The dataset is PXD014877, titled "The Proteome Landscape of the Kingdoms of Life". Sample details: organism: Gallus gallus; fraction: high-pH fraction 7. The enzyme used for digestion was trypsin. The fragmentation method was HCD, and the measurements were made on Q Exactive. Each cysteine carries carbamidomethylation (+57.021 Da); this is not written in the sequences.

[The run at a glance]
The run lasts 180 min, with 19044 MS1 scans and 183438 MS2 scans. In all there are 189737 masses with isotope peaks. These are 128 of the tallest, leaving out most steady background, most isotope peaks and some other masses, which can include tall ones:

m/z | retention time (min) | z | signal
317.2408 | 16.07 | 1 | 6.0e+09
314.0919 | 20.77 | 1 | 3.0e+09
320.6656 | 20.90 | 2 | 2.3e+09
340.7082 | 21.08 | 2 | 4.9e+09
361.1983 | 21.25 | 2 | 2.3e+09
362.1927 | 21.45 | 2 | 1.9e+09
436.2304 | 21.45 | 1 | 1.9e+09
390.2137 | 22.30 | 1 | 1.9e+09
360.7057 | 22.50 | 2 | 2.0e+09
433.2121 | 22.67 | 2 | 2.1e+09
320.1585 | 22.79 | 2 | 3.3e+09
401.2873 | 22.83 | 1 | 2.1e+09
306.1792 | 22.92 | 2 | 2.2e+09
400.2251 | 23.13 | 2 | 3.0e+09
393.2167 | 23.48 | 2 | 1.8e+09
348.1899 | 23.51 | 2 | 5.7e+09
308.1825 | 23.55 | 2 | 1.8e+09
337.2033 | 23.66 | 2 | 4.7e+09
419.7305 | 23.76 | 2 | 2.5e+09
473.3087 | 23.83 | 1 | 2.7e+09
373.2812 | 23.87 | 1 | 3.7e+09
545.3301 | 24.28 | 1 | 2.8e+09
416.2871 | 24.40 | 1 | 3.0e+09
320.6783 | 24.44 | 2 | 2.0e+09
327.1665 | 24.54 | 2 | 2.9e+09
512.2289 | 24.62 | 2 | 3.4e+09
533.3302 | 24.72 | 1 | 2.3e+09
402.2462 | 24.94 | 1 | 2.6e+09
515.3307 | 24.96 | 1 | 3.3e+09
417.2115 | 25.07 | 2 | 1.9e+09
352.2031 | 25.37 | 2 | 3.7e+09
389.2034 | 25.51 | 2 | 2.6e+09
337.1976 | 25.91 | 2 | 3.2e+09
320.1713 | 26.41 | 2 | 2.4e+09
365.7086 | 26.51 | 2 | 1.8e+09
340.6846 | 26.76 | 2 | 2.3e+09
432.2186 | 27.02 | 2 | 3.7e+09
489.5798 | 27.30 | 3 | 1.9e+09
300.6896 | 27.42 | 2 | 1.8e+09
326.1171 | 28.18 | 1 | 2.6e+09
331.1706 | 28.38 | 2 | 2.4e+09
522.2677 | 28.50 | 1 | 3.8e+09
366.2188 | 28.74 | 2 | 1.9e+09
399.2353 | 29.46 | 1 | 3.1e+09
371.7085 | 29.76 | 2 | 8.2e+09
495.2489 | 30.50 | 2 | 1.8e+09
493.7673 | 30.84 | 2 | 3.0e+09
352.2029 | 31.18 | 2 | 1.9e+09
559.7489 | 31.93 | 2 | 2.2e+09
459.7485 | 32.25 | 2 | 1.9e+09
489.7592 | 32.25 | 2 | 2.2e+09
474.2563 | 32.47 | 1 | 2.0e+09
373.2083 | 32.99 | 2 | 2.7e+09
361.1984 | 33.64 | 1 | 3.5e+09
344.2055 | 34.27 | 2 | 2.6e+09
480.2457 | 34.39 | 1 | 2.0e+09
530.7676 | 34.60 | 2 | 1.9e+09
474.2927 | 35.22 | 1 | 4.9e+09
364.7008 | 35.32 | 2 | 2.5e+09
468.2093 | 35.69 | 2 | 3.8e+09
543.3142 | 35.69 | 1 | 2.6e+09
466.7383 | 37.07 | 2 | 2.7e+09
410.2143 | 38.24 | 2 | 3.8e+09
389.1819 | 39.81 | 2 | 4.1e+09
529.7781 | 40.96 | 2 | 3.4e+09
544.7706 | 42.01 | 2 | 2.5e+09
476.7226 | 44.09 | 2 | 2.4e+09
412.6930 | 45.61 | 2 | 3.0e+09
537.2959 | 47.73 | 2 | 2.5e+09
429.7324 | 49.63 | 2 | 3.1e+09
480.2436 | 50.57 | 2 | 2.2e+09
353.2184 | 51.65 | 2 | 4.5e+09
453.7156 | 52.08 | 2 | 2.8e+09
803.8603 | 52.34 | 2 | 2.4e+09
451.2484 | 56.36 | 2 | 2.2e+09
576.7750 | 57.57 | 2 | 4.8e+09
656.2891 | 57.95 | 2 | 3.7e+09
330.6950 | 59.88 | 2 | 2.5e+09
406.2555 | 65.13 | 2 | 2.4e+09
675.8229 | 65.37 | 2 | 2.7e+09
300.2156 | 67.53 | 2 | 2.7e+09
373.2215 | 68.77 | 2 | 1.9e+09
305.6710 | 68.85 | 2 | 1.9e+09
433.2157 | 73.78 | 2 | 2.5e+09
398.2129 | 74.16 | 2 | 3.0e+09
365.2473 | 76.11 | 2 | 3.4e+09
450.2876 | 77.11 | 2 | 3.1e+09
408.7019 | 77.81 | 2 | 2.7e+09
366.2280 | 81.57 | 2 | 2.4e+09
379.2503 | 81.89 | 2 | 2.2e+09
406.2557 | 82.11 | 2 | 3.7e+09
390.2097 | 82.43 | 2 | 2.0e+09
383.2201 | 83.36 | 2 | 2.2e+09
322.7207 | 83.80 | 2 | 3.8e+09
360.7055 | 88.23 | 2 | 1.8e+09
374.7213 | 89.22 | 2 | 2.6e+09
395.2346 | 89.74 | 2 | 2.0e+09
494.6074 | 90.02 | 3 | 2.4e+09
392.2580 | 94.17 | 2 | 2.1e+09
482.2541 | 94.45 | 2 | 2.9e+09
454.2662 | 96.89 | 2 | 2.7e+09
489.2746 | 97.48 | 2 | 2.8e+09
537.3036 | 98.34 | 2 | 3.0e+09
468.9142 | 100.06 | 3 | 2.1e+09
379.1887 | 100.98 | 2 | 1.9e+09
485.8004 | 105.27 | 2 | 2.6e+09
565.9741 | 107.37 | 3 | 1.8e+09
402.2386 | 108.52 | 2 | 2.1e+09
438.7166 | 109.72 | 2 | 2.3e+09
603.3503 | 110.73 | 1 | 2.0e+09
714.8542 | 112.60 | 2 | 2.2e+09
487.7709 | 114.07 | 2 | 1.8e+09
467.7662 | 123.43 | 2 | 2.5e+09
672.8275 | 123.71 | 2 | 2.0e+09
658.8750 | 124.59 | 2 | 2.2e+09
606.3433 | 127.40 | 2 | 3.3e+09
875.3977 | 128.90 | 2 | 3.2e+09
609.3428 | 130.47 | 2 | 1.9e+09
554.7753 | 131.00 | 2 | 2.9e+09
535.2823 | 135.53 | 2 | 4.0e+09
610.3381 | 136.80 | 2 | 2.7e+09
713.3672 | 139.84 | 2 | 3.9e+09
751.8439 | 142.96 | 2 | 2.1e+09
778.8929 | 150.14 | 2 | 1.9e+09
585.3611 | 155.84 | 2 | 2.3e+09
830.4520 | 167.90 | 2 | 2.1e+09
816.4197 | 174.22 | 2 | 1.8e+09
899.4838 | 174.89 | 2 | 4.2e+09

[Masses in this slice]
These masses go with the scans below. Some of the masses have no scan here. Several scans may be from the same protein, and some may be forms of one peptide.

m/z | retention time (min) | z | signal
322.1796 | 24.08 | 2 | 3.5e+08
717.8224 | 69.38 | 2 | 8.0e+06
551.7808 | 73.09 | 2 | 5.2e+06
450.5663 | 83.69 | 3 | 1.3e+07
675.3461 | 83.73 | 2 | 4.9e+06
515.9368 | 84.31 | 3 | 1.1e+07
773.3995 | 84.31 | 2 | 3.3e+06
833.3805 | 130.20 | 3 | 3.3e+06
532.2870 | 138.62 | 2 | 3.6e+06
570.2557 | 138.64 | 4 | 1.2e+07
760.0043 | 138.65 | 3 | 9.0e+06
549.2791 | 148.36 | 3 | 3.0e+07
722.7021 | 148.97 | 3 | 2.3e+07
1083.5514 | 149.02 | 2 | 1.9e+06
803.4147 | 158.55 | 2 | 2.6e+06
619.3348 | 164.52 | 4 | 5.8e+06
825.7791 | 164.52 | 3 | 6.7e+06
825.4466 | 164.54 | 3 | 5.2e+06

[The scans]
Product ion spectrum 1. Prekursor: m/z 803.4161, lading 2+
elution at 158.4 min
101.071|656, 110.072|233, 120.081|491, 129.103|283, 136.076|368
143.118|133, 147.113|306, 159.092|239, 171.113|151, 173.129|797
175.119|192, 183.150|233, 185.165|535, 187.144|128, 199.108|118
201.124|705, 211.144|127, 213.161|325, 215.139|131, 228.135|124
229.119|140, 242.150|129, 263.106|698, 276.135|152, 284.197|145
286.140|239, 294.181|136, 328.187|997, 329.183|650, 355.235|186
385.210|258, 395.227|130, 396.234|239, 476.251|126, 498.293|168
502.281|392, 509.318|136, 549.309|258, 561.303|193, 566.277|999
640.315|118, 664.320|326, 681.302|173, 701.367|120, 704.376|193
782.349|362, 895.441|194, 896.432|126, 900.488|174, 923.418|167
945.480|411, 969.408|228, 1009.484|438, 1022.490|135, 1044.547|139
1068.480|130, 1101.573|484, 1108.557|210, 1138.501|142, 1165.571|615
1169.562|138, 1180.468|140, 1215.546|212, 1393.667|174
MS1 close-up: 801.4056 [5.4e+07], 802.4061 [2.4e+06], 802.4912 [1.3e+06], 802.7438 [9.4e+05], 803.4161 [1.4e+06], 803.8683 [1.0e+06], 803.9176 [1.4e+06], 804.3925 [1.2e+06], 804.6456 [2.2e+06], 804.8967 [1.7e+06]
Peak labels:
120.081,Imm-F
175.119,y1
185.165,a2
213.161,b2
286.140,internal DIG
328.187,b3
329.183,internal NLT
385.210,internal VDIG
498.293,b5
502.281,y4-64
566.277,y4
681.302,y5
782.349,y6
895.441,y7
945.480,y8-64
1009.484,y8
1044.547,y9-64
1101.573,y10-64
1108.557,y9
1165.571,y10
1393.667,y12
Peptide call: LVDIGVNLTDPM[+15.9949]FR
Confidence: very strong, 99%
Protein: Deoxyribonuclease TATDN1 (TATDN1, A0A8V0XUM9)

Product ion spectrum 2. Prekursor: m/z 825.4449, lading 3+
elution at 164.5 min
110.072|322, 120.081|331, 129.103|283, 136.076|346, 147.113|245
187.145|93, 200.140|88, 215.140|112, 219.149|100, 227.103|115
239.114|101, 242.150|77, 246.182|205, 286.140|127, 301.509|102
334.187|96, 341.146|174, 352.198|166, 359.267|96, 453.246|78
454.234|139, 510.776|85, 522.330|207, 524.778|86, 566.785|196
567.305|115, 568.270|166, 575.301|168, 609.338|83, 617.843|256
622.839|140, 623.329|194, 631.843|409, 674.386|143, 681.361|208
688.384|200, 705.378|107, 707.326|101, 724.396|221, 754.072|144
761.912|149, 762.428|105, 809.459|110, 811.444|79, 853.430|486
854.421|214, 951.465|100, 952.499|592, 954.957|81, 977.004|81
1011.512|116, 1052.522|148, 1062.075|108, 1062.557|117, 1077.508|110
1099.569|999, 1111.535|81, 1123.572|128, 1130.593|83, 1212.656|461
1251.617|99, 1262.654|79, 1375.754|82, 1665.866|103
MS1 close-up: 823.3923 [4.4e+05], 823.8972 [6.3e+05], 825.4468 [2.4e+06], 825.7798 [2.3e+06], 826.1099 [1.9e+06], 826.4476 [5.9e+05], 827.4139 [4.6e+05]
Peak labels:
110.072,Imm-H
120.081,Imm-F
129.103,y1-18
136.076,Imm-Y
147.113,y1
187.145,a2
215.140,b2
227.103,internal PE
239.114,internal TH
246.182,y2
334.187,b3-18
341.146,internal PEN
352.198,b3
359.267,y3
453.246,b4
454.234,internal PENI
522.330,y4
566.785,b10-17^2+
568.270,b5
575.301,b10^2+
622.839,b11-18^2+
623.329,b11-17^2+
631.843,b11^2+
681.361,b6
688.384,b12^2+
724.396,y6
754.072,y19^3+
761.912,b13^2+
809.459,b7
811.444,b14^2+
853.430,y7
952.499,y8
977.004,b17^2+
1062.075,y18^2+
1099.569,y9
1130.593,y19^2+
1212.656,y10
1375.754,b12
1665.866,y14
Peptide call: LTHTDLKPENILFVESDYIVK
Confidence: very strong, 99%
Protein: dual-specificity kinase (CLK4, E1C4D8)

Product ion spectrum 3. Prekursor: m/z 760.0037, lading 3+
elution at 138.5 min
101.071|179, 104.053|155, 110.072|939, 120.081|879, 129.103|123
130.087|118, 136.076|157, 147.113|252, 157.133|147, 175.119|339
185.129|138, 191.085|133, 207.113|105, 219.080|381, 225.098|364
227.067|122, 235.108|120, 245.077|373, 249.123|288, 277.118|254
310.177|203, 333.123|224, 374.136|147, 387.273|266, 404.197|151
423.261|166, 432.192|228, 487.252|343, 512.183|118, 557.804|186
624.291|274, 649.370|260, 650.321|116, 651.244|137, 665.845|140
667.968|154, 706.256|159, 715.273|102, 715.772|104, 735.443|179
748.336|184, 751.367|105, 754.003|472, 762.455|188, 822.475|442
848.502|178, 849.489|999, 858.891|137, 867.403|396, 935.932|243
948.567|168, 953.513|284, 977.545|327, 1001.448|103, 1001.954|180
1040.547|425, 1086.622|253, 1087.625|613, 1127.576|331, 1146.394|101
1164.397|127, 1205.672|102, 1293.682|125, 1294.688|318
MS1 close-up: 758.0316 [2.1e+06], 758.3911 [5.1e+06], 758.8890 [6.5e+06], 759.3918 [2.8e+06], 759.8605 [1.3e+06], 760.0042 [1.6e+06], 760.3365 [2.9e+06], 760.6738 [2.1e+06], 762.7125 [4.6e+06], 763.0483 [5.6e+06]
Peak labels:
101.071,Imm-Q
104.053,Imm-M
110.072,Imm-H
120.081,Imm-F
175.119,y1
249.123,a2
277.118,b2
387.273,y3
557.804,y9^2+
624.291,y15^3+
649.370,y5
651.244,b10^2+
665.845,y11^2+
667.968,y16^3+
706.256,b11-18^2+
715.273,b11^2+
715.772,b11^2+ 13C
754.003,p-18^3+
762.455,y6
849.489,y7
858.891,y14-17^2+
867.403,y14^2+
935.932,y15^2+
977.545,y8
1001.448,y16^2+
1001.954,y16^2+ 13C
1146.394,b9-18
1164.397,b9
Peptide call: EFMHCQDTDHQSLFDLVR
Confidence: very strong, 99%
Protein: dual-specificity kinase (CLK4, E1C4D8)
Likely co-fragmented peptide: EDFSSMSAQLLYK, 2+, precursor 759.86. Ions: y1 147.113, b2 245.077, y2 310.177, y3 423.261, y6 735.443, y7 822.475, y8 953.513, y9 1040.547, y10 1127.576

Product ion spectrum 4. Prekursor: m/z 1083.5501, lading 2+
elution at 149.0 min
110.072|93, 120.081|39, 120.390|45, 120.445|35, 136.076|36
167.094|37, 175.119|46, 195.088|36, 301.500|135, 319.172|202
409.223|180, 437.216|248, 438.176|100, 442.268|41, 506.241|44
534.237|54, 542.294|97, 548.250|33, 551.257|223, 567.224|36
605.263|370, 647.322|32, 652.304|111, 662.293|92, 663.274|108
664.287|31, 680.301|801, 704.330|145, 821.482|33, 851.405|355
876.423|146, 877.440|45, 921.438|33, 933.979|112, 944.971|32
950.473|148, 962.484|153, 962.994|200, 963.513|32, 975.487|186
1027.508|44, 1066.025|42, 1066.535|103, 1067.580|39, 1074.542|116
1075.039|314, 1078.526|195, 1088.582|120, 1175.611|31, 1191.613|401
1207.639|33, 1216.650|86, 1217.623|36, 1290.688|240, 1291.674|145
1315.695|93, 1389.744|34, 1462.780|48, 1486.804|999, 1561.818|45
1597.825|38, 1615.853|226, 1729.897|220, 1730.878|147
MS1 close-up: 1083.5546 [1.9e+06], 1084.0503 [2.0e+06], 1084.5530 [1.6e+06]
Peak labels:
110.072,Imm-H
120.081,Imm-F
167.094,internal GH-28
175.119,y1
195.088,internal GH
319.172,y3
409.223,a4
437.216,b4
438.176,internal EGHN
534.237,b5-17
548.250,y5
551.257,b5
605.263,y6
652.304,a6
662.293,b6-18
663.274,b6-17
680.301,b6
704.330,y7
851.405,y8
876.423,b8
933.979,y17^2+
950.473,y9
962.484,y18^2+
962.994,y18^2+ 13C
975.487,b9
1074.542,p-18^2+
1075.039,p-17^2+
1078.526,y10
1088.582,b10
1191.613,y11
1216.650,b11
1290.688,y12
1315.695,b12
1389.744,y13
1462.780,b13
1486.804,y14
1561.818,b14
1597.825,y15-18
1615.853,y15
1729.897,y16
Peptide call: LEGHNEPVVLQVFVGNDSGR
Confidence: very strong, 99%
Protein: Nuclear factor of activated T-cells 5 (NFAT5, A0A8V0Y5J9)

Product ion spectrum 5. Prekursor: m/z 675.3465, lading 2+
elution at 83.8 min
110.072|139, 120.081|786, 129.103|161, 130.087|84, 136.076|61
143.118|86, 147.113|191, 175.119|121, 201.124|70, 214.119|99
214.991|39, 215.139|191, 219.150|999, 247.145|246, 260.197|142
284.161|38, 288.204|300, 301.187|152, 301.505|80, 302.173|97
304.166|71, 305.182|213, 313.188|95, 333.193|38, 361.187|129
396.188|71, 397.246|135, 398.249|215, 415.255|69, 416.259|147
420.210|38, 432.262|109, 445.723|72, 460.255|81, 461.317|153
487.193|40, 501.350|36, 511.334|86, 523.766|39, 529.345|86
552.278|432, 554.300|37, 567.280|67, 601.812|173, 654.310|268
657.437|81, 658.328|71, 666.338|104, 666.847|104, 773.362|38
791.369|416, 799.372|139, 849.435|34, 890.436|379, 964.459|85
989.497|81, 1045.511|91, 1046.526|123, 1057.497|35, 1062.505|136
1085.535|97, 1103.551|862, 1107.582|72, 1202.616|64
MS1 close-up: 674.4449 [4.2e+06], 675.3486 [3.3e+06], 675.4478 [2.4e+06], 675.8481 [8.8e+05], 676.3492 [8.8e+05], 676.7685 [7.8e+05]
Peak labels:
110.072,Imm-H
120.081,Imm-F
129.103,y1-18
130.087,y1-17
147.113,y1
214.119,internal VGG
219.150,a2
247.145,b2
304.166,b3
305.182,y3
313.188,internal VGGV
333.193,a4
361.187,b4
396.188,y7^2+
420.210,y4
432.262,a5
445.723,y8^2+
460.255,b5
487.193,internal HSFD
523.766,y10^2+
552.278,y11^2+
567.280,y5
601.812,y12^2+
654.310,y6
666.338,p-18^2+
773.362,y7-18
791.369,y7
890.436,y8
989.497,y9
1045.511,b10
1046.526,y10
1085.535,y11-18
1103.551,y11
1202.616,y12
Peptide call: FVGGVVHSFDGTK
Confidence: very strong, 99%
Protein: Deoxyribonuclease TATDN1 (TATDN1, A0A8V0XUM9)

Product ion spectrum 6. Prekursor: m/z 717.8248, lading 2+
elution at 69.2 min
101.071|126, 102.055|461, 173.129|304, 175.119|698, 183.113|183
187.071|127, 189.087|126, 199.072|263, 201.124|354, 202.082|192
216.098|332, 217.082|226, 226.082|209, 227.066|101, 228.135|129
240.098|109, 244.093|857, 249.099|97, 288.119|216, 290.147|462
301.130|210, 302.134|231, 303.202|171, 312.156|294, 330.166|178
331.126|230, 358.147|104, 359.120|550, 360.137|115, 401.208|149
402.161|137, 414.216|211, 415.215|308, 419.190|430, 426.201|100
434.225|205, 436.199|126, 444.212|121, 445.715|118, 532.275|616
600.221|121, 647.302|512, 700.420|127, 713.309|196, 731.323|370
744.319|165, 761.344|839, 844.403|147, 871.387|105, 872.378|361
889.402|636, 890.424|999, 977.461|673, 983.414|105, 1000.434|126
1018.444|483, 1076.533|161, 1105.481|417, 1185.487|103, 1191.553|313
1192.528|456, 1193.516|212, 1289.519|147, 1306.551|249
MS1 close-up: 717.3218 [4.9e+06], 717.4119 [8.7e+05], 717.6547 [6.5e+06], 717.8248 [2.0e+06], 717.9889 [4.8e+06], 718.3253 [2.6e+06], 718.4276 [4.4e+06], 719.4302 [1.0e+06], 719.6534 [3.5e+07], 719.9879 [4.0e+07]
Peak labels:
102.055,Imm-E
216.098,a2
226.082,b2-18
227.066,b2-17
244.093,b2
288.119,internal SAE
302.134,internal DVS
330.166,y3-17
331.126,a3
359.120,b3
434.225,y4
445.715,y8^2+
890.424,y8
977.461,y9
983.414,b9-18
1076.533,y10
1191.553,y11
Peptide call: NEDVSPMEVSAEK
Confidence: strong, 90%
Protein: Nuclear factor of activated T-cells 5 (NFAT5, A0A8V0Y5J9)
Likely co-fragmented peptide: LSEASGGEINSSEQNDLEDR, 3+, precursor 717.32. Ions: y1 175.119, b2 201.124, y2 290.147, y3 419.190, y4 532.275, y5 647.302, b8 731.323, y6 761.344, b9 844.403, y7 889.402, y8 1018.444, y9 1105.481, y11 1306.551

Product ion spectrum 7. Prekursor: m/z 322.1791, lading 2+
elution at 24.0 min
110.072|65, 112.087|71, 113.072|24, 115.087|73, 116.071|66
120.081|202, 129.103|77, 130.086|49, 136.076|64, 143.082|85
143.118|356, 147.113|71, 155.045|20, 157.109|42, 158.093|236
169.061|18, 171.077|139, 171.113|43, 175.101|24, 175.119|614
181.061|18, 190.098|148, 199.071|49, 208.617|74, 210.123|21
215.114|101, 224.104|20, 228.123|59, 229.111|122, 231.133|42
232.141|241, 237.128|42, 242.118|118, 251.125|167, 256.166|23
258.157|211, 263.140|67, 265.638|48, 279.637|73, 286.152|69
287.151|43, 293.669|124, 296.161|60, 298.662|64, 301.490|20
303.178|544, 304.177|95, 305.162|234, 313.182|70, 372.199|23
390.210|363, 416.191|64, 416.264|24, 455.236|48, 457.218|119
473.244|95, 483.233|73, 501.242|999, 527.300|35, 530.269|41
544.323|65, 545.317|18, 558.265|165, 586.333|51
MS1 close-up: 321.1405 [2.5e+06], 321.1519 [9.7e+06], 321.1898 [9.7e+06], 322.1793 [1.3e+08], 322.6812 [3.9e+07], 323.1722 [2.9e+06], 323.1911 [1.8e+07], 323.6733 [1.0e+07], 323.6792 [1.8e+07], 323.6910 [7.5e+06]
Peak labels:
112.087,Imm-R-17
143.082,internal T[-18.0106]S-28
143.118,a2
157.109,y1-18
158.093,y1-17
171.077,internal T[-18.0106]S
171.113,b2
175.119,y1
215.114,y2-17
228.123,y5-18^2+
232.141,y2
237.128,y5^2+
286.152,y3-17
293.669,y6^2+
303.178,y3
372.199,y4-18
390.210,y4
455.236,y5-18
473.244,y5
586.333,y6
Peptide call: GLT[-18.0106]SAGR
Confidence: strong, 90%
Protein: Large ribosomal subunit protein eL15 (RPL15, P51417) (or a close relative)

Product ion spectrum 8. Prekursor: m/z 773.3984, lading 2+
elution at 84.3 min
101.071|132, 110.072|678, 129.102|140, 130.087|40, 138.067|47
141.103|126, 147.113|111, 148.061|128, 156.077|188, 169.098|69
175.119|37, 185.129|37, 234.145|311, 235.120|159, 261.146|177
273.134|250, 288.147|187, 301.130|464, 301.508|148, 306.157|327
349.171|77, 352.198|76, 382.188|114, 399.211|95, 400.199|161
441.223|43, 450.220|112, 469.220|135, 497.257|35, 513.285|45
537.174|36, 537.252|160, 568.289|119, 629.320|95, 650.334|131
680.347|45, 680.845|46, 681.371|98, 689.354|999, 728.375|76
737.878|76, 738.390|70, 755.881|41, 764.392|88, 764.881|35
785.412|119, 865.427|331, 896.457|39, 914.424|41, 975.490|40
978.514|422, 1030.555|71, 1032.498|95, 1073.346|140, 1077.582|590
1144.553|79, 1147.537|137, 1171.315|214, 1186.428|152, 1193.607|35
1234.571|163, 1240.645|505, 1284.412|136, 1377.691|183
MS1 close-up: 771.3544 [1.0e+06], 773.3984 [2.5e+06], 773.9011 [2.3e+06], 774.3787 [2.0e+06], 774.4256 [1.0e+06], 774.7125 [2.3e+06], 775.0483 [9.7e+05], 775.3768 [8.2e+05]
Peak labels:
101.071,Imm-Q
110.072,Imm-H
129.102,y1-18
130.087,y1-17
141.103,a2
147.113,y1
169.098,b2
234.145,y2
235.120,internal PH
273.134,internal HY-28
288.147,b3-18
301.130,internal HY
306.157,b3
349.171,y3
400.199,internal HYV
441.223,a4
450.220,y4
469.220,b4
513.285,internal HYVL
537.252,y5
568.289,b5
650.334,y6
680.347,y12-18^2+
680.845,y12-17^2+
681.371,b6
689.354,y12^2+
737.878,y13^2+
764.392,p-18^2+
764.881,p-17^2+
865.427,y8
896.457,b8
978.514,y9
1077.582,y10
1240.645,y11
1377.691,y12
Peptide call: APHYVLSQLSTDSK
Confidence: very strong, 99%
Protein: Nuclear factor of activated T-cells 5 (NFAT5, A0A8V0Y5J9)

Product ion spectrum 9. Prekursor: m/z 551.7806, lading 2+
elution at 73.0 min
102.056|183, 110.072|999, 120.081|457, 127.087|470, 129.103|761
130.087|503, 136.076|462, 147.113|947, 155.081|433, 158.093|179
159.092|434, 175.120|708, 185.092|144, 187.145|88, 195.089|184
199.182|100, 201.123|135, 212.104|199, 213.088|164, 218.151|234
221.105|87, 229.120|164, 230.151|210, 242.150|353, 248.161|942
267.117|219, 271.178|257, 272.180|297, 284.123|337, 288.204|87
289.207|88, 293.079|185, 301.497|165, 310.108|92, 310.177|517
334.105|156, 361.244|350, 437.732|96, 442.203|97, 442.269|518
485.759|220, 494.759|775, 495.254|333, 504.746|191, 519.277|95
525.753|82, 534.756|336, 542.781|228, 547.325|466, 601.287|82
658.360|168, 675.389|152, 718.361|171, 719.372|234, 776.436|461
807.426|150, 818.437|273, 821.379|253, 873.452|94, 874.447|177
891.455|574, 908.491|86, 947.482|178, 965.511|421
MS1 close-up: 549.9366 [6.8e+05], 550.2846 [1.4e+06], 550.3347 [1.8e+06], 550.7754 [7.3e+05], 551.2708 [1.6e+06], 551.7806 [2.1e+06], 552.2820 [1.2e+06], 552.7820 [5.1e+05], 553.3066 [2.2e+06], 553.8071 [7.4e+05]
Peak labels:
129.103,y1-18
130.087,y1-17
147.113,y1
159.092,Imm-W
212.104,b2
230.151,y2-18
248.161,y2
310.108,b3-17
361.244,y3
485.759,y8-18^2+
494.759,y8^2+
542.781,p-18^2+
547.325,y4
658.360,y5-17
675.389,y5
776.436,y6
873.452,y7-18
891.455,y7
Peptide call: NPDTQWITK
Confidence: very strong, 99%
Protein: Large ribosomal subunit protein eL15 (RPL15, P51417) (or a close relative)

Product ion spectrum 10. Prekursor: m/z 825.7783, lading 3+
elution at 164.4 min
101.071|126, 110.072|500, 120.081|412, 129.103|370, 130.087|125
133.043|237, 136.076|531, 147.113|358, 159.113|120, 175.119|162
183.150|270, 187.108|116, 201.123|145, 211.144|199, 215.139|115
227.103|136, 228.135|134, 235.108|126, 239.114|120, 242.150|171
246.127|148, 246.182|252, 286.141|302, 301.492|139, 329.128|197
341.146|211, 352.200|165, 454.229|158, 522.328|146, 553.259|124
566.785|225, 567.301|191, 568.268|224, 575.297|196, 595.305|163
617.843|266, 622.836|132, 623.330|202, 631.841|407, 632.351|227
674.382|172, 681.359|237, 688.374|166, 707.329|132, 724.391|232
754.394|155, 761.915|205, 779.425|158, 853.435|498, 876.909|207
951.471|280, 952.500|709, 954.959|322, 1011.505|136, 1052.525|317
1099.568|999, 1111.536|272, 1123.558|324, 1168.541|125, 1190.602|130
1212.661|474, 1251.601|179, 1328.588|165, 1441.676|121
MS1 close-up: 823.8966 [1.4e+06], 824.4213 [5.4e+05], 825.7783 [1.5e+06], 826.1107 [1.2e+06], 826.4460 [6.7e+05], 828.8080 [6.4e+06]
Peak labels:
110.072,Imm-H
120.081,Imm-F
129.103,y1-18
130.087,y1-17
136.076,Imm-Y
147.113,y1
215.139,b2
227.103,internal PE
228.135,internal NI
239.114,internal TH
246.182,y2
341.146,internal PEN
352.200,b3
454.229,internal PENI
522.328,y4
566.785,b10-17^2+
568.268,b5
575.297,b10^2+
622.836,b11-18^2+
623.330,b11-17^2+
631.841,b11^2+
681.359,b6
688.374,b12^2+
724.391,y6
761.915,b13^2+
853.435,y7
952.500,y8
1099.568,y9
1212.661,y10
Peptide call: LTHTDLKPENILFVESDYIVK isolated at M+1
Confidence: very strong, 99%
Protein: dual-specificity kinase (CLK4, E1C4D8)

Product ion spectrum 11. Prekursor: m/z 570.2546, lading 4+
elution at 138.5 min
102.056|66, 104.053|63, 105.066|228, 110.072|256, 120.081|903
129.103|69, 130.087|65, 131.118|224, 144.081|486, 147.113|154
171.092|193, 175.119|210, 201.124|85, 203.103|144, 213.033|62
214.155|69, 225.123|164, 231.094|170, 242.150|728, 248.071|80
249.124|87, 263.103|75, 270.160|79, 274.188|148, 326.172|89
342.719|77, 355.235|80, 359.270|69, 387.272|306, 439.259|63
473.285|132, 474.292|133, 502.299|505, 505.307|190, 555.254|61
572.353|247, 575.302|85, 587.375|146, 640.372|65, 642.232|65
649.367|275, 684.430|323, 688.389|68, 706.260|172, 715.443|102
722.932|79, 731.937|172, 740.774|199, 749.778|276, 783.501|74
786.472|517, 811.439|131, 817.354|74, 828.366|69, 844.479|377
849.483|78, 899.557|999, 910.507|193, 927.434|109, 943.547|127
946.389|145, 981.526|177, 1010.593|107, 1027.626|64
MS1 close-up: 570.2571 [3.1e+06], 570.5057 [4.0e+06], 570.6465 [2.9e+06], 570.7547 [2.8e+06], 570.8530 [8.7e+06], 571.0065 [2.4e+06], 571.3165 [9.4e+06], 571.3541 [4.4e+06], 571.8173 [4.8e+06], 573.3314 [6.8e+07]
The same neutral mass as scan 3, in a different charge state and at about the same time. Recurring here: scan 3's y1, y3, y5 and y7.
Peak labels:
102.056,a1
104.053,Imm-M
110.072,Imm-H
120.081,Imm-F
175.119,y1
249.124,a2
274.188,y2
387.272,y3
502.299,y4
642.232,b10-18^2+
649.367,y5
706.260,b11-18^2+
749.778,b12-18^2+
849.483,y7
Peptide call: EFMHCQDTDHQSLFDLVR
Confidence: strong, 90%
Protein: dual-specificity kinase (CLK4, E1C4D8)

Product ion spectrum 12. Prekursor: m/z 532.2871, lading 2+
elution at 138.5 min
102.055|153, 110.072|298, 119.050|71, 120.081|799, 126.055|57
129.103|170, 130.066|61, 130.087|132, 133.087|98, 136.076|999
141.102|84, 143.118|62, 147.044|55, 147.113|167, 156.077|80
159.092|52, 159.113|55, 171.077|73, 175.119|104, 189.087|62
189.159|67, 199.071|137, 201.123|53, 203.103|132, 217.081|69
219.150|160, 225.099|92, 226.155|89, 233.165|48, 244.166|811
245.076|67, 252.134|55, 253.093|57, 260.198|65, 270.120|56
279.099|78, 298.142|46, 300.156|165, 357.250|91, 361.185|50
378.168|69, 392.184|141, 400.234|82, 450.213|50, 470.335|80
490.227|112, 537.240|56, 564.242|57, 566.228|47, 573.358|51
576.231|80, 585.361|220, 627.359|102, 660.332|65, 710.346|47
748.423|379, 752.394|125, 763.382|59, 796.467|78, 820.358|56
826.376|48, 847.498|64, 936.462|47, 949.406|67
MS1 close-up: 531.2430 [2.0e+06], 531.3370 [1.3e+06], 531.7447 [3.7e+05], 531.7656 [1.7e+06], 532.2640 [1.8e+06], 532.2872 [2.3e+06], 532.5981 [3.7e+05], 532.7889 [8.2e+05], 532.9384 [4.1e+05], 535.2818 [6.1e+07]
Peak labels:
102.055,a1
129.103,y1-18
130.087,y1-17
136.076,Imm-Y
147.113,y1
189.087,a2
199.071,b2-18
217.081,b2
226.155,y2-18
244.166,y2
279.099,internal YD
298.142,b3-18
357.250,y3
378.168,internal VYD
392.184,internal YDL
470.335,y4
576.231,b5-18
585.361,y5
748.423,y6
847.498,y7
Peptide call: ESVYDLLPK
Confidence: very strong, 99%
Protein: Nuclear factor of activated T-cells 5 (NFAT5, A0A8V0Y5J9)

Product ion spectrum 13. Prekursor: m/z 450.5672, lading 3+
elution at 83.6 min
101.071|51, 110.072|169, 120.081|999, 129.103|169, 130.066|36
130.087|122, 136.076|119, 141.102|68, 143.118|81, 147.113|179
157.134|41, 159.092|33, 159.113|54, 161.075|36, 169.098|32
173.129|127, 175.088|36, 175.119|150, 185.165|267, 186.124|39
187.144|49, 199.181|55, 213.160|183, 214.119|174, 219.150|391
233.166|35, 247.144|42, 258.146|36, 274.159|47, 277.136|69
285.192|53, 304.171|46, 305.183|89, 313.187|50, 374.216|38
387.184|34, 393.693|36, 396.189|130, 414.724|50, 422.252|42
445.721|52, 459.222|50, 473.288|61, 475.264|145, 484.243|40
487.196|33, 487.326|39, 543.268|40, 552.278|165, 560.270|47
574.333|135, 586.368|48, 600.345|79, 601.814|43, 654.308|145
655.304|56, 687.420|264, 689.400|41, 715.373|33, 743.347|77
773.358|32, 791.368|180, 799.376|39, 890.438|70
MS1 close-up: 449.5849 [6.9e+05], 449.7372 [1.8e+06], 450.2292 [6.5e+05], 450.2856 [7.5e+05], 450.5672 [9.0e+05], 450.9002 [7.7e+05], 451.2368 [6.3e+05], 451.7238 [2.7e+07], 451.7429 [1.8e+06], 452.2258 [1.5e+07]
Same neutral mass as scan 5, at another charge and at about the same time. Shared peaks include that scan's y3, y6, y7, y7^2+, y8, y8^2+, y11^2+ and y12^2+.
Peak labels:
110.072,Imm-H
120.081,Imm-F
129.103,y1-18
130.087,y1-17
147.113,y1
214.119,internal VGG
219.150,a2
247.144,b2
305.183,y3
313.187,internal VGGV
387.184,y7-18^2+
396.189,y7^2+
445.721,y8^2+
487.196,internal HSFD
543.268,y11-18^2+
552.278,y11^2+
601.814,y12^2+
654.308,y6
773.358,y7-18
791.368,y7
890.438,y8
Peptide call: FVGGVVHSFDGTK
Confidence: very strong, 99%
Protein: Deoxyribonuclease TATDN1 (TATDN1, A0A8V0XUM9)

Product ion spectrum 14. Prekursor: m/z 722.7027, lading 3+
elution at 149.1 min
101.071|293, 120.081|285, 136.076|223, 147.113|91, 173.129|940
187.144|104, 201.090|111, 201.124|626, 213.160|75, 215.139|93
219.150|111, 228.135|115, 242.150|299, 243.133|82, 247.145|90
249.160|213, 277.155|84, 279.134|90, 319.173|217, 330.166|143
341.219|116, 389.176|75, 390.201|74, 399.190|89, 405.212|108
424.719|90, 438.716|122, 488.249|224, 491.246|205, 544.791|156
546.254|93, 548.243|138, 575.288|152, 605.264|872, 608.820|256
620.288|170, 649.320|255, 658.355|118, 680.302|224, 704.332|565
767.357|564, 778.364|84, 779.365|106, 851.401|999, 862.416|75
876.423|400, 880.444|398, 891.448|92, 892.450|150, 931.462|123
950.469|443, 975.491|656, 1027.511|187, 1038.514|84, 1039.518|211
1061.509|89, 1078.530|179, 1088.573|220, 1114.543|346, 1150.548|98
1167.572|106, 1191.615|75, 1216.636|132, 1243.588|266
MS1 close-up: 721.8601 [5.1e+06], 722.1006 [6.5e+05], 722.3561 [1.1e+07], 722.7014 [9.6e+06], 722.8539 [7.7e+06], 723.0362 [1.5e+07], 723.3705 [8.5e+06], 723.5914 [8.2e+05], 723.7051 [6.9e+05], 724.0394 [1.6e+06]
The same neutral mass as scan 4, in a different charge state and at about the same time. Shared peaks include that scan's y3, y5, y6, y7, y8, y9, y10 and y11.
Peak labels:
101.071,Imm-Q
120.081,Imm-F
213.160,internal VL
215.139,a2
219.150,internal VF-28
228.135,internal QV
242.150,internal LQ
243.133,b2
247.145,internal VF
319.173,y3
341.219,internal VLQ
389.176,b7^2+
438.716,b8^2+
488.249,b9^2+
544.791,b10^2+
548.243,y5
605.264,y6
608.820,b11^2+
658.355,b12^2+
680.302,b6
704.332,y7
851.401,y8
876.423,b8
950.469,y9
975.491,b9
1061.509,y10-17
1078.530,y10
1088.573,b10
1191.615,y11
1216.636,b11
Peptide call: LEGHNEPVVLQVFVGNDSGR
Confidence: very strong, 99%
Protein: Nuclear factor of activated T-cells 5 (NFAT5, A0A8V0Y5J9)

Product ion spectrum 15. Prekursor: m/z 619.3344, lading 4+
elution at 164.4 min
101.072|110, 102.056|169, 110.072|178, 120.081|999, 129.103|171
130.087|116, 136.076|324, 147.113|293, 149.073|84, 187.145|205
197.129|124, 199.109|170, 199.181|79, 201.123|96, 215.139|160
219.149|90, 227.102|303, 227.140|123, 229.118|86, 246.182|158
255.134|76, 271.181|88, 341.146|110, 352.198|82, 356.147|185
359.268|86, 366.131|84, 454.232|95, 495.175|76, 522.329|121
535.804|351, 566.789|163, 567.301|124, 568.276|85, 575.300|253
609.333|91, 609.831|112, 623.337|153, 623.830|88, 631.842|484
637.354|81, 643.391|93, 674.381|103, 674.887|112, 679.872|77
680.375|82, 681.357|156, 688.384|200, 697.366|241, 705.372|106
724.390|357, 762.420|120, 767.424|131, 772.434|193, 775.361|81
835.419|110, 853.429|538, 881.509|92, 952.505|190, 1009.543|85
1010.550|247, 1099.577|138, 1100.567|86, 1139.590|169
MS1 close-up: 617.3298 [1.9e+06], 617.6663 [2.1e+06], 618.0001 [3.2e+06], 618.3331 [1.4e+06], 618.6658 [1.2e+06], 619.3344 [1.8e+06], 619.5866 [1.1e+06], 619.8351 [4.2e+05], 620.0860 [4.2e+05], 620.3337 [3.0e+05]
The same neutral mass as scan 2, at another charge and at about the same time. The peaks in common include scan 2's y1, y2, y3, y4, y6, y7, y8 and y9.
Peak labels:
102.056,Imm-E
110.072,Imm-H
120.081,Imm-F
129.103,y1-18
130.087,y1-17
136.076,Imm-Y
147.113,y1
187.145,a2
197.129,b2-18
199.109,internal PE-28
201.123,internal DL-28
215.139,b2
227.102,internal PE
229.118,internal DL
246.182,y2
341.146,internal PEN
352.198,b3
359.268,y3
366.131,internal SDY
454.232,internal PENI
495.175,internal ESDY
522.329,y4
566.789,b10-17^2+
568.276,b5
575.300,b10^2+
631.842,b11^2+
637.354,y5
679.872,b12-17^2+
680.375,b12-17^2+ 13C
681.357,b6
688.384,b12^2+
724.390,y6
835.419,y7-18
853.429,y7
952.505,y8
1099.577,y9
Peptide call: LTHTDLKPENILFVESDYIVK
Confidence: very strong, 99%
Protein: dual-specificity kinase (CLK4, E1C4D8)

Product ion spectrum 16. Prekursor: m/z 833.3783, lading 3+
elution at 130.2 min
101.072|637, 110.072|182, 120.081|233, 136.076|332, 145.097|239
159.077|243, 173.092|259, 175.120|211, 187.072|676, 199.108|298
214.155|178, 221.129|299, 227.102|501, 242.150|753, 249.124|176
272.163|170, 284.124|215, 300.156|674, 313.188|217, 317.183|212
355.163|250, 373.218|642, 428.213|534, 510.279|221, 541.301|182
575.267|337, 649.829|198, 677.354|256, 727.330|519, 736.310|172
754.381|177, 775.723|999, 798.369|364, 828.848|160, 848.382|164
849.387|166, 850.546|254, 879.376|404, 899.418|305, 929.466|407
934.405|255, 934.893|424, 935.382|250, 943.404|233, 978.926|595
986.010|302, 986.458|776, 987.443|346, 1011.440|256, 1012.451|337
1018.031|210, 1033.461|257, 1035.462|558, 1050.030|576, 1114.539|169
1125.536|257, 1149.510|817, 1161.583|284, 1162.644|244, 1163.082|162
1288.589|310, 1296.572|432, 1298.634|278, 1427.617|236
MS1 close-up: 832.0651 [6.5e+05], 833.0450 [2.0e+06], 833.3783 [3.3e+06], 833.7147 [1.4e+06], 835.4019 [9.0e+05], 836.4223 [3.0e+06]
Peak labels:
101.072,Imm-Q
110.072,Imm-H
120.081,Imm-F
136.076,Imm-Y
145.097,internal TA-28
159.077,a2
173.092,internal TA
175.120,y1
187.072,b2
199.108,internal PT
214.155,internal LQ-28
242.150,internal LQ
272.163,a3
300.156,b3
313.188,internal ALQ
355.163,y6-18^2+
373.218,y3
428.213,b4
510.279,y4
541.301,b5
575.267,y10^2+
727.330,y6
798.369,y7
828.848,y14^2+
879.376,y15^2+
899.418,y8
934.405,y16-18^2+
934.893,y16-17^2+
943.404,y16^2+
978.926,y17^2+
986.458,y9
1035.462,y18^2+
1149.510,y10
1296.572,y11
1427.617,y12
Peptide call: DALQLAQTNDMFYSTAGCHPTR isolated at M+1
Confidence: very strong, 99%
Protein: Deoxyribonuclease TATDN1 (TATDN1, A0A8V0XUM9)

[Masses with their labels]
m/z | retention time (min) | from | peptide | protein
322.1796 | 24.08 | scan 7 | GLT[-18.0106]SAGR | RPL15 (or a close relative)
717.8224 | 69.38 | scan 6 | NEDVSPMEVSAEK | NFAT5
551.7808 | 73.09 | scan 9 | NPDTQWITK | RPL15 (or a close relative)
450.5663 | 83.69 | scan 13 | FVGGVVHSFDGTK | TATDN1
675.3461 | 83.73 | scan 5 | FVGGVVHSFDGTK | TATDN1
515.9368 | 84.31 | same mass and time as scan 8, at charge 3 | APHYVLSQLSTDSK | NFAT5
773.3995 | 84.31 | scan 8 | APHYVLSQLSTDSK | NFAT5
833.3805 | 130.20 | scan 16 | DALQLAQTNDMFYSTAGCHPTR isolated at M+1 | TATDN1
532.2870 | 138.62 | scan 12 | ESVYDLLPK | NFAT5
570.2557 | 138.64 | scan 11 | EFMHCQDTDHQSLFDLVR | CLK4
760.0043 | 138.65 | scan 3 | EFMHCQDTDHQSLFDLVR | CLK4
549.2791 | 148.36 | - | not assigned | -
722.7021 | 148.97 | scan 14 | LEGHNEPVVLQVFVGNDSGR | NFAT5
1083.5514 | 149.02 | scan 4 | LEGHNEPVVLQVFVGNDSGR | NFAT5
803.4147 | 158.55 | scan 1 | LVDIGVNLTDPM[+15.9949]FR | TATDN1
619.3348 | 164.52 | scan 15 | LTHTDLKPENILFVESDYIVK | CLK4
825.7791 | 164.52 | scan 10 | LTHTDLKPENILFVESDYIVK isolated at M+1 | CLK4
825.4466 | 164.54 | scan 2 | LTHTDLKPENILFVESDYIVK | CLK4

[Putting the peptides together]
- Scans 1, 5, 13 and 16: 3 peptides of Deoxyribonuclease TATDN1 (TATDN1, A0A8V0XUM9). These scans cover residues 6-19, 59-80 and 168-180 of its 270 residues.
- Scans 2, 3, 10, 11 and 15: 2 peptides of dual-specificity kinase (CLK4, E1C4D8). These scans cover residues 300-320 and 453-470 of its 497 residues.
- Scans 4, 6, 8, 12 and 14: 4 peptides of Nuclear factor of activated T-cells 5 (NFAT5, A0A8V0Y5J9). These scans cover residues 36-44, 243-256, 329-348 and 610-622 of its 1520 residues.
- Scans 7 and 9: 2 peptides of Large ribosomal subunit protein eL15 (RPL15, P51417). These scans cover residues 106-114 and 124-130 of its 165 residues. Each could also come from a close relative.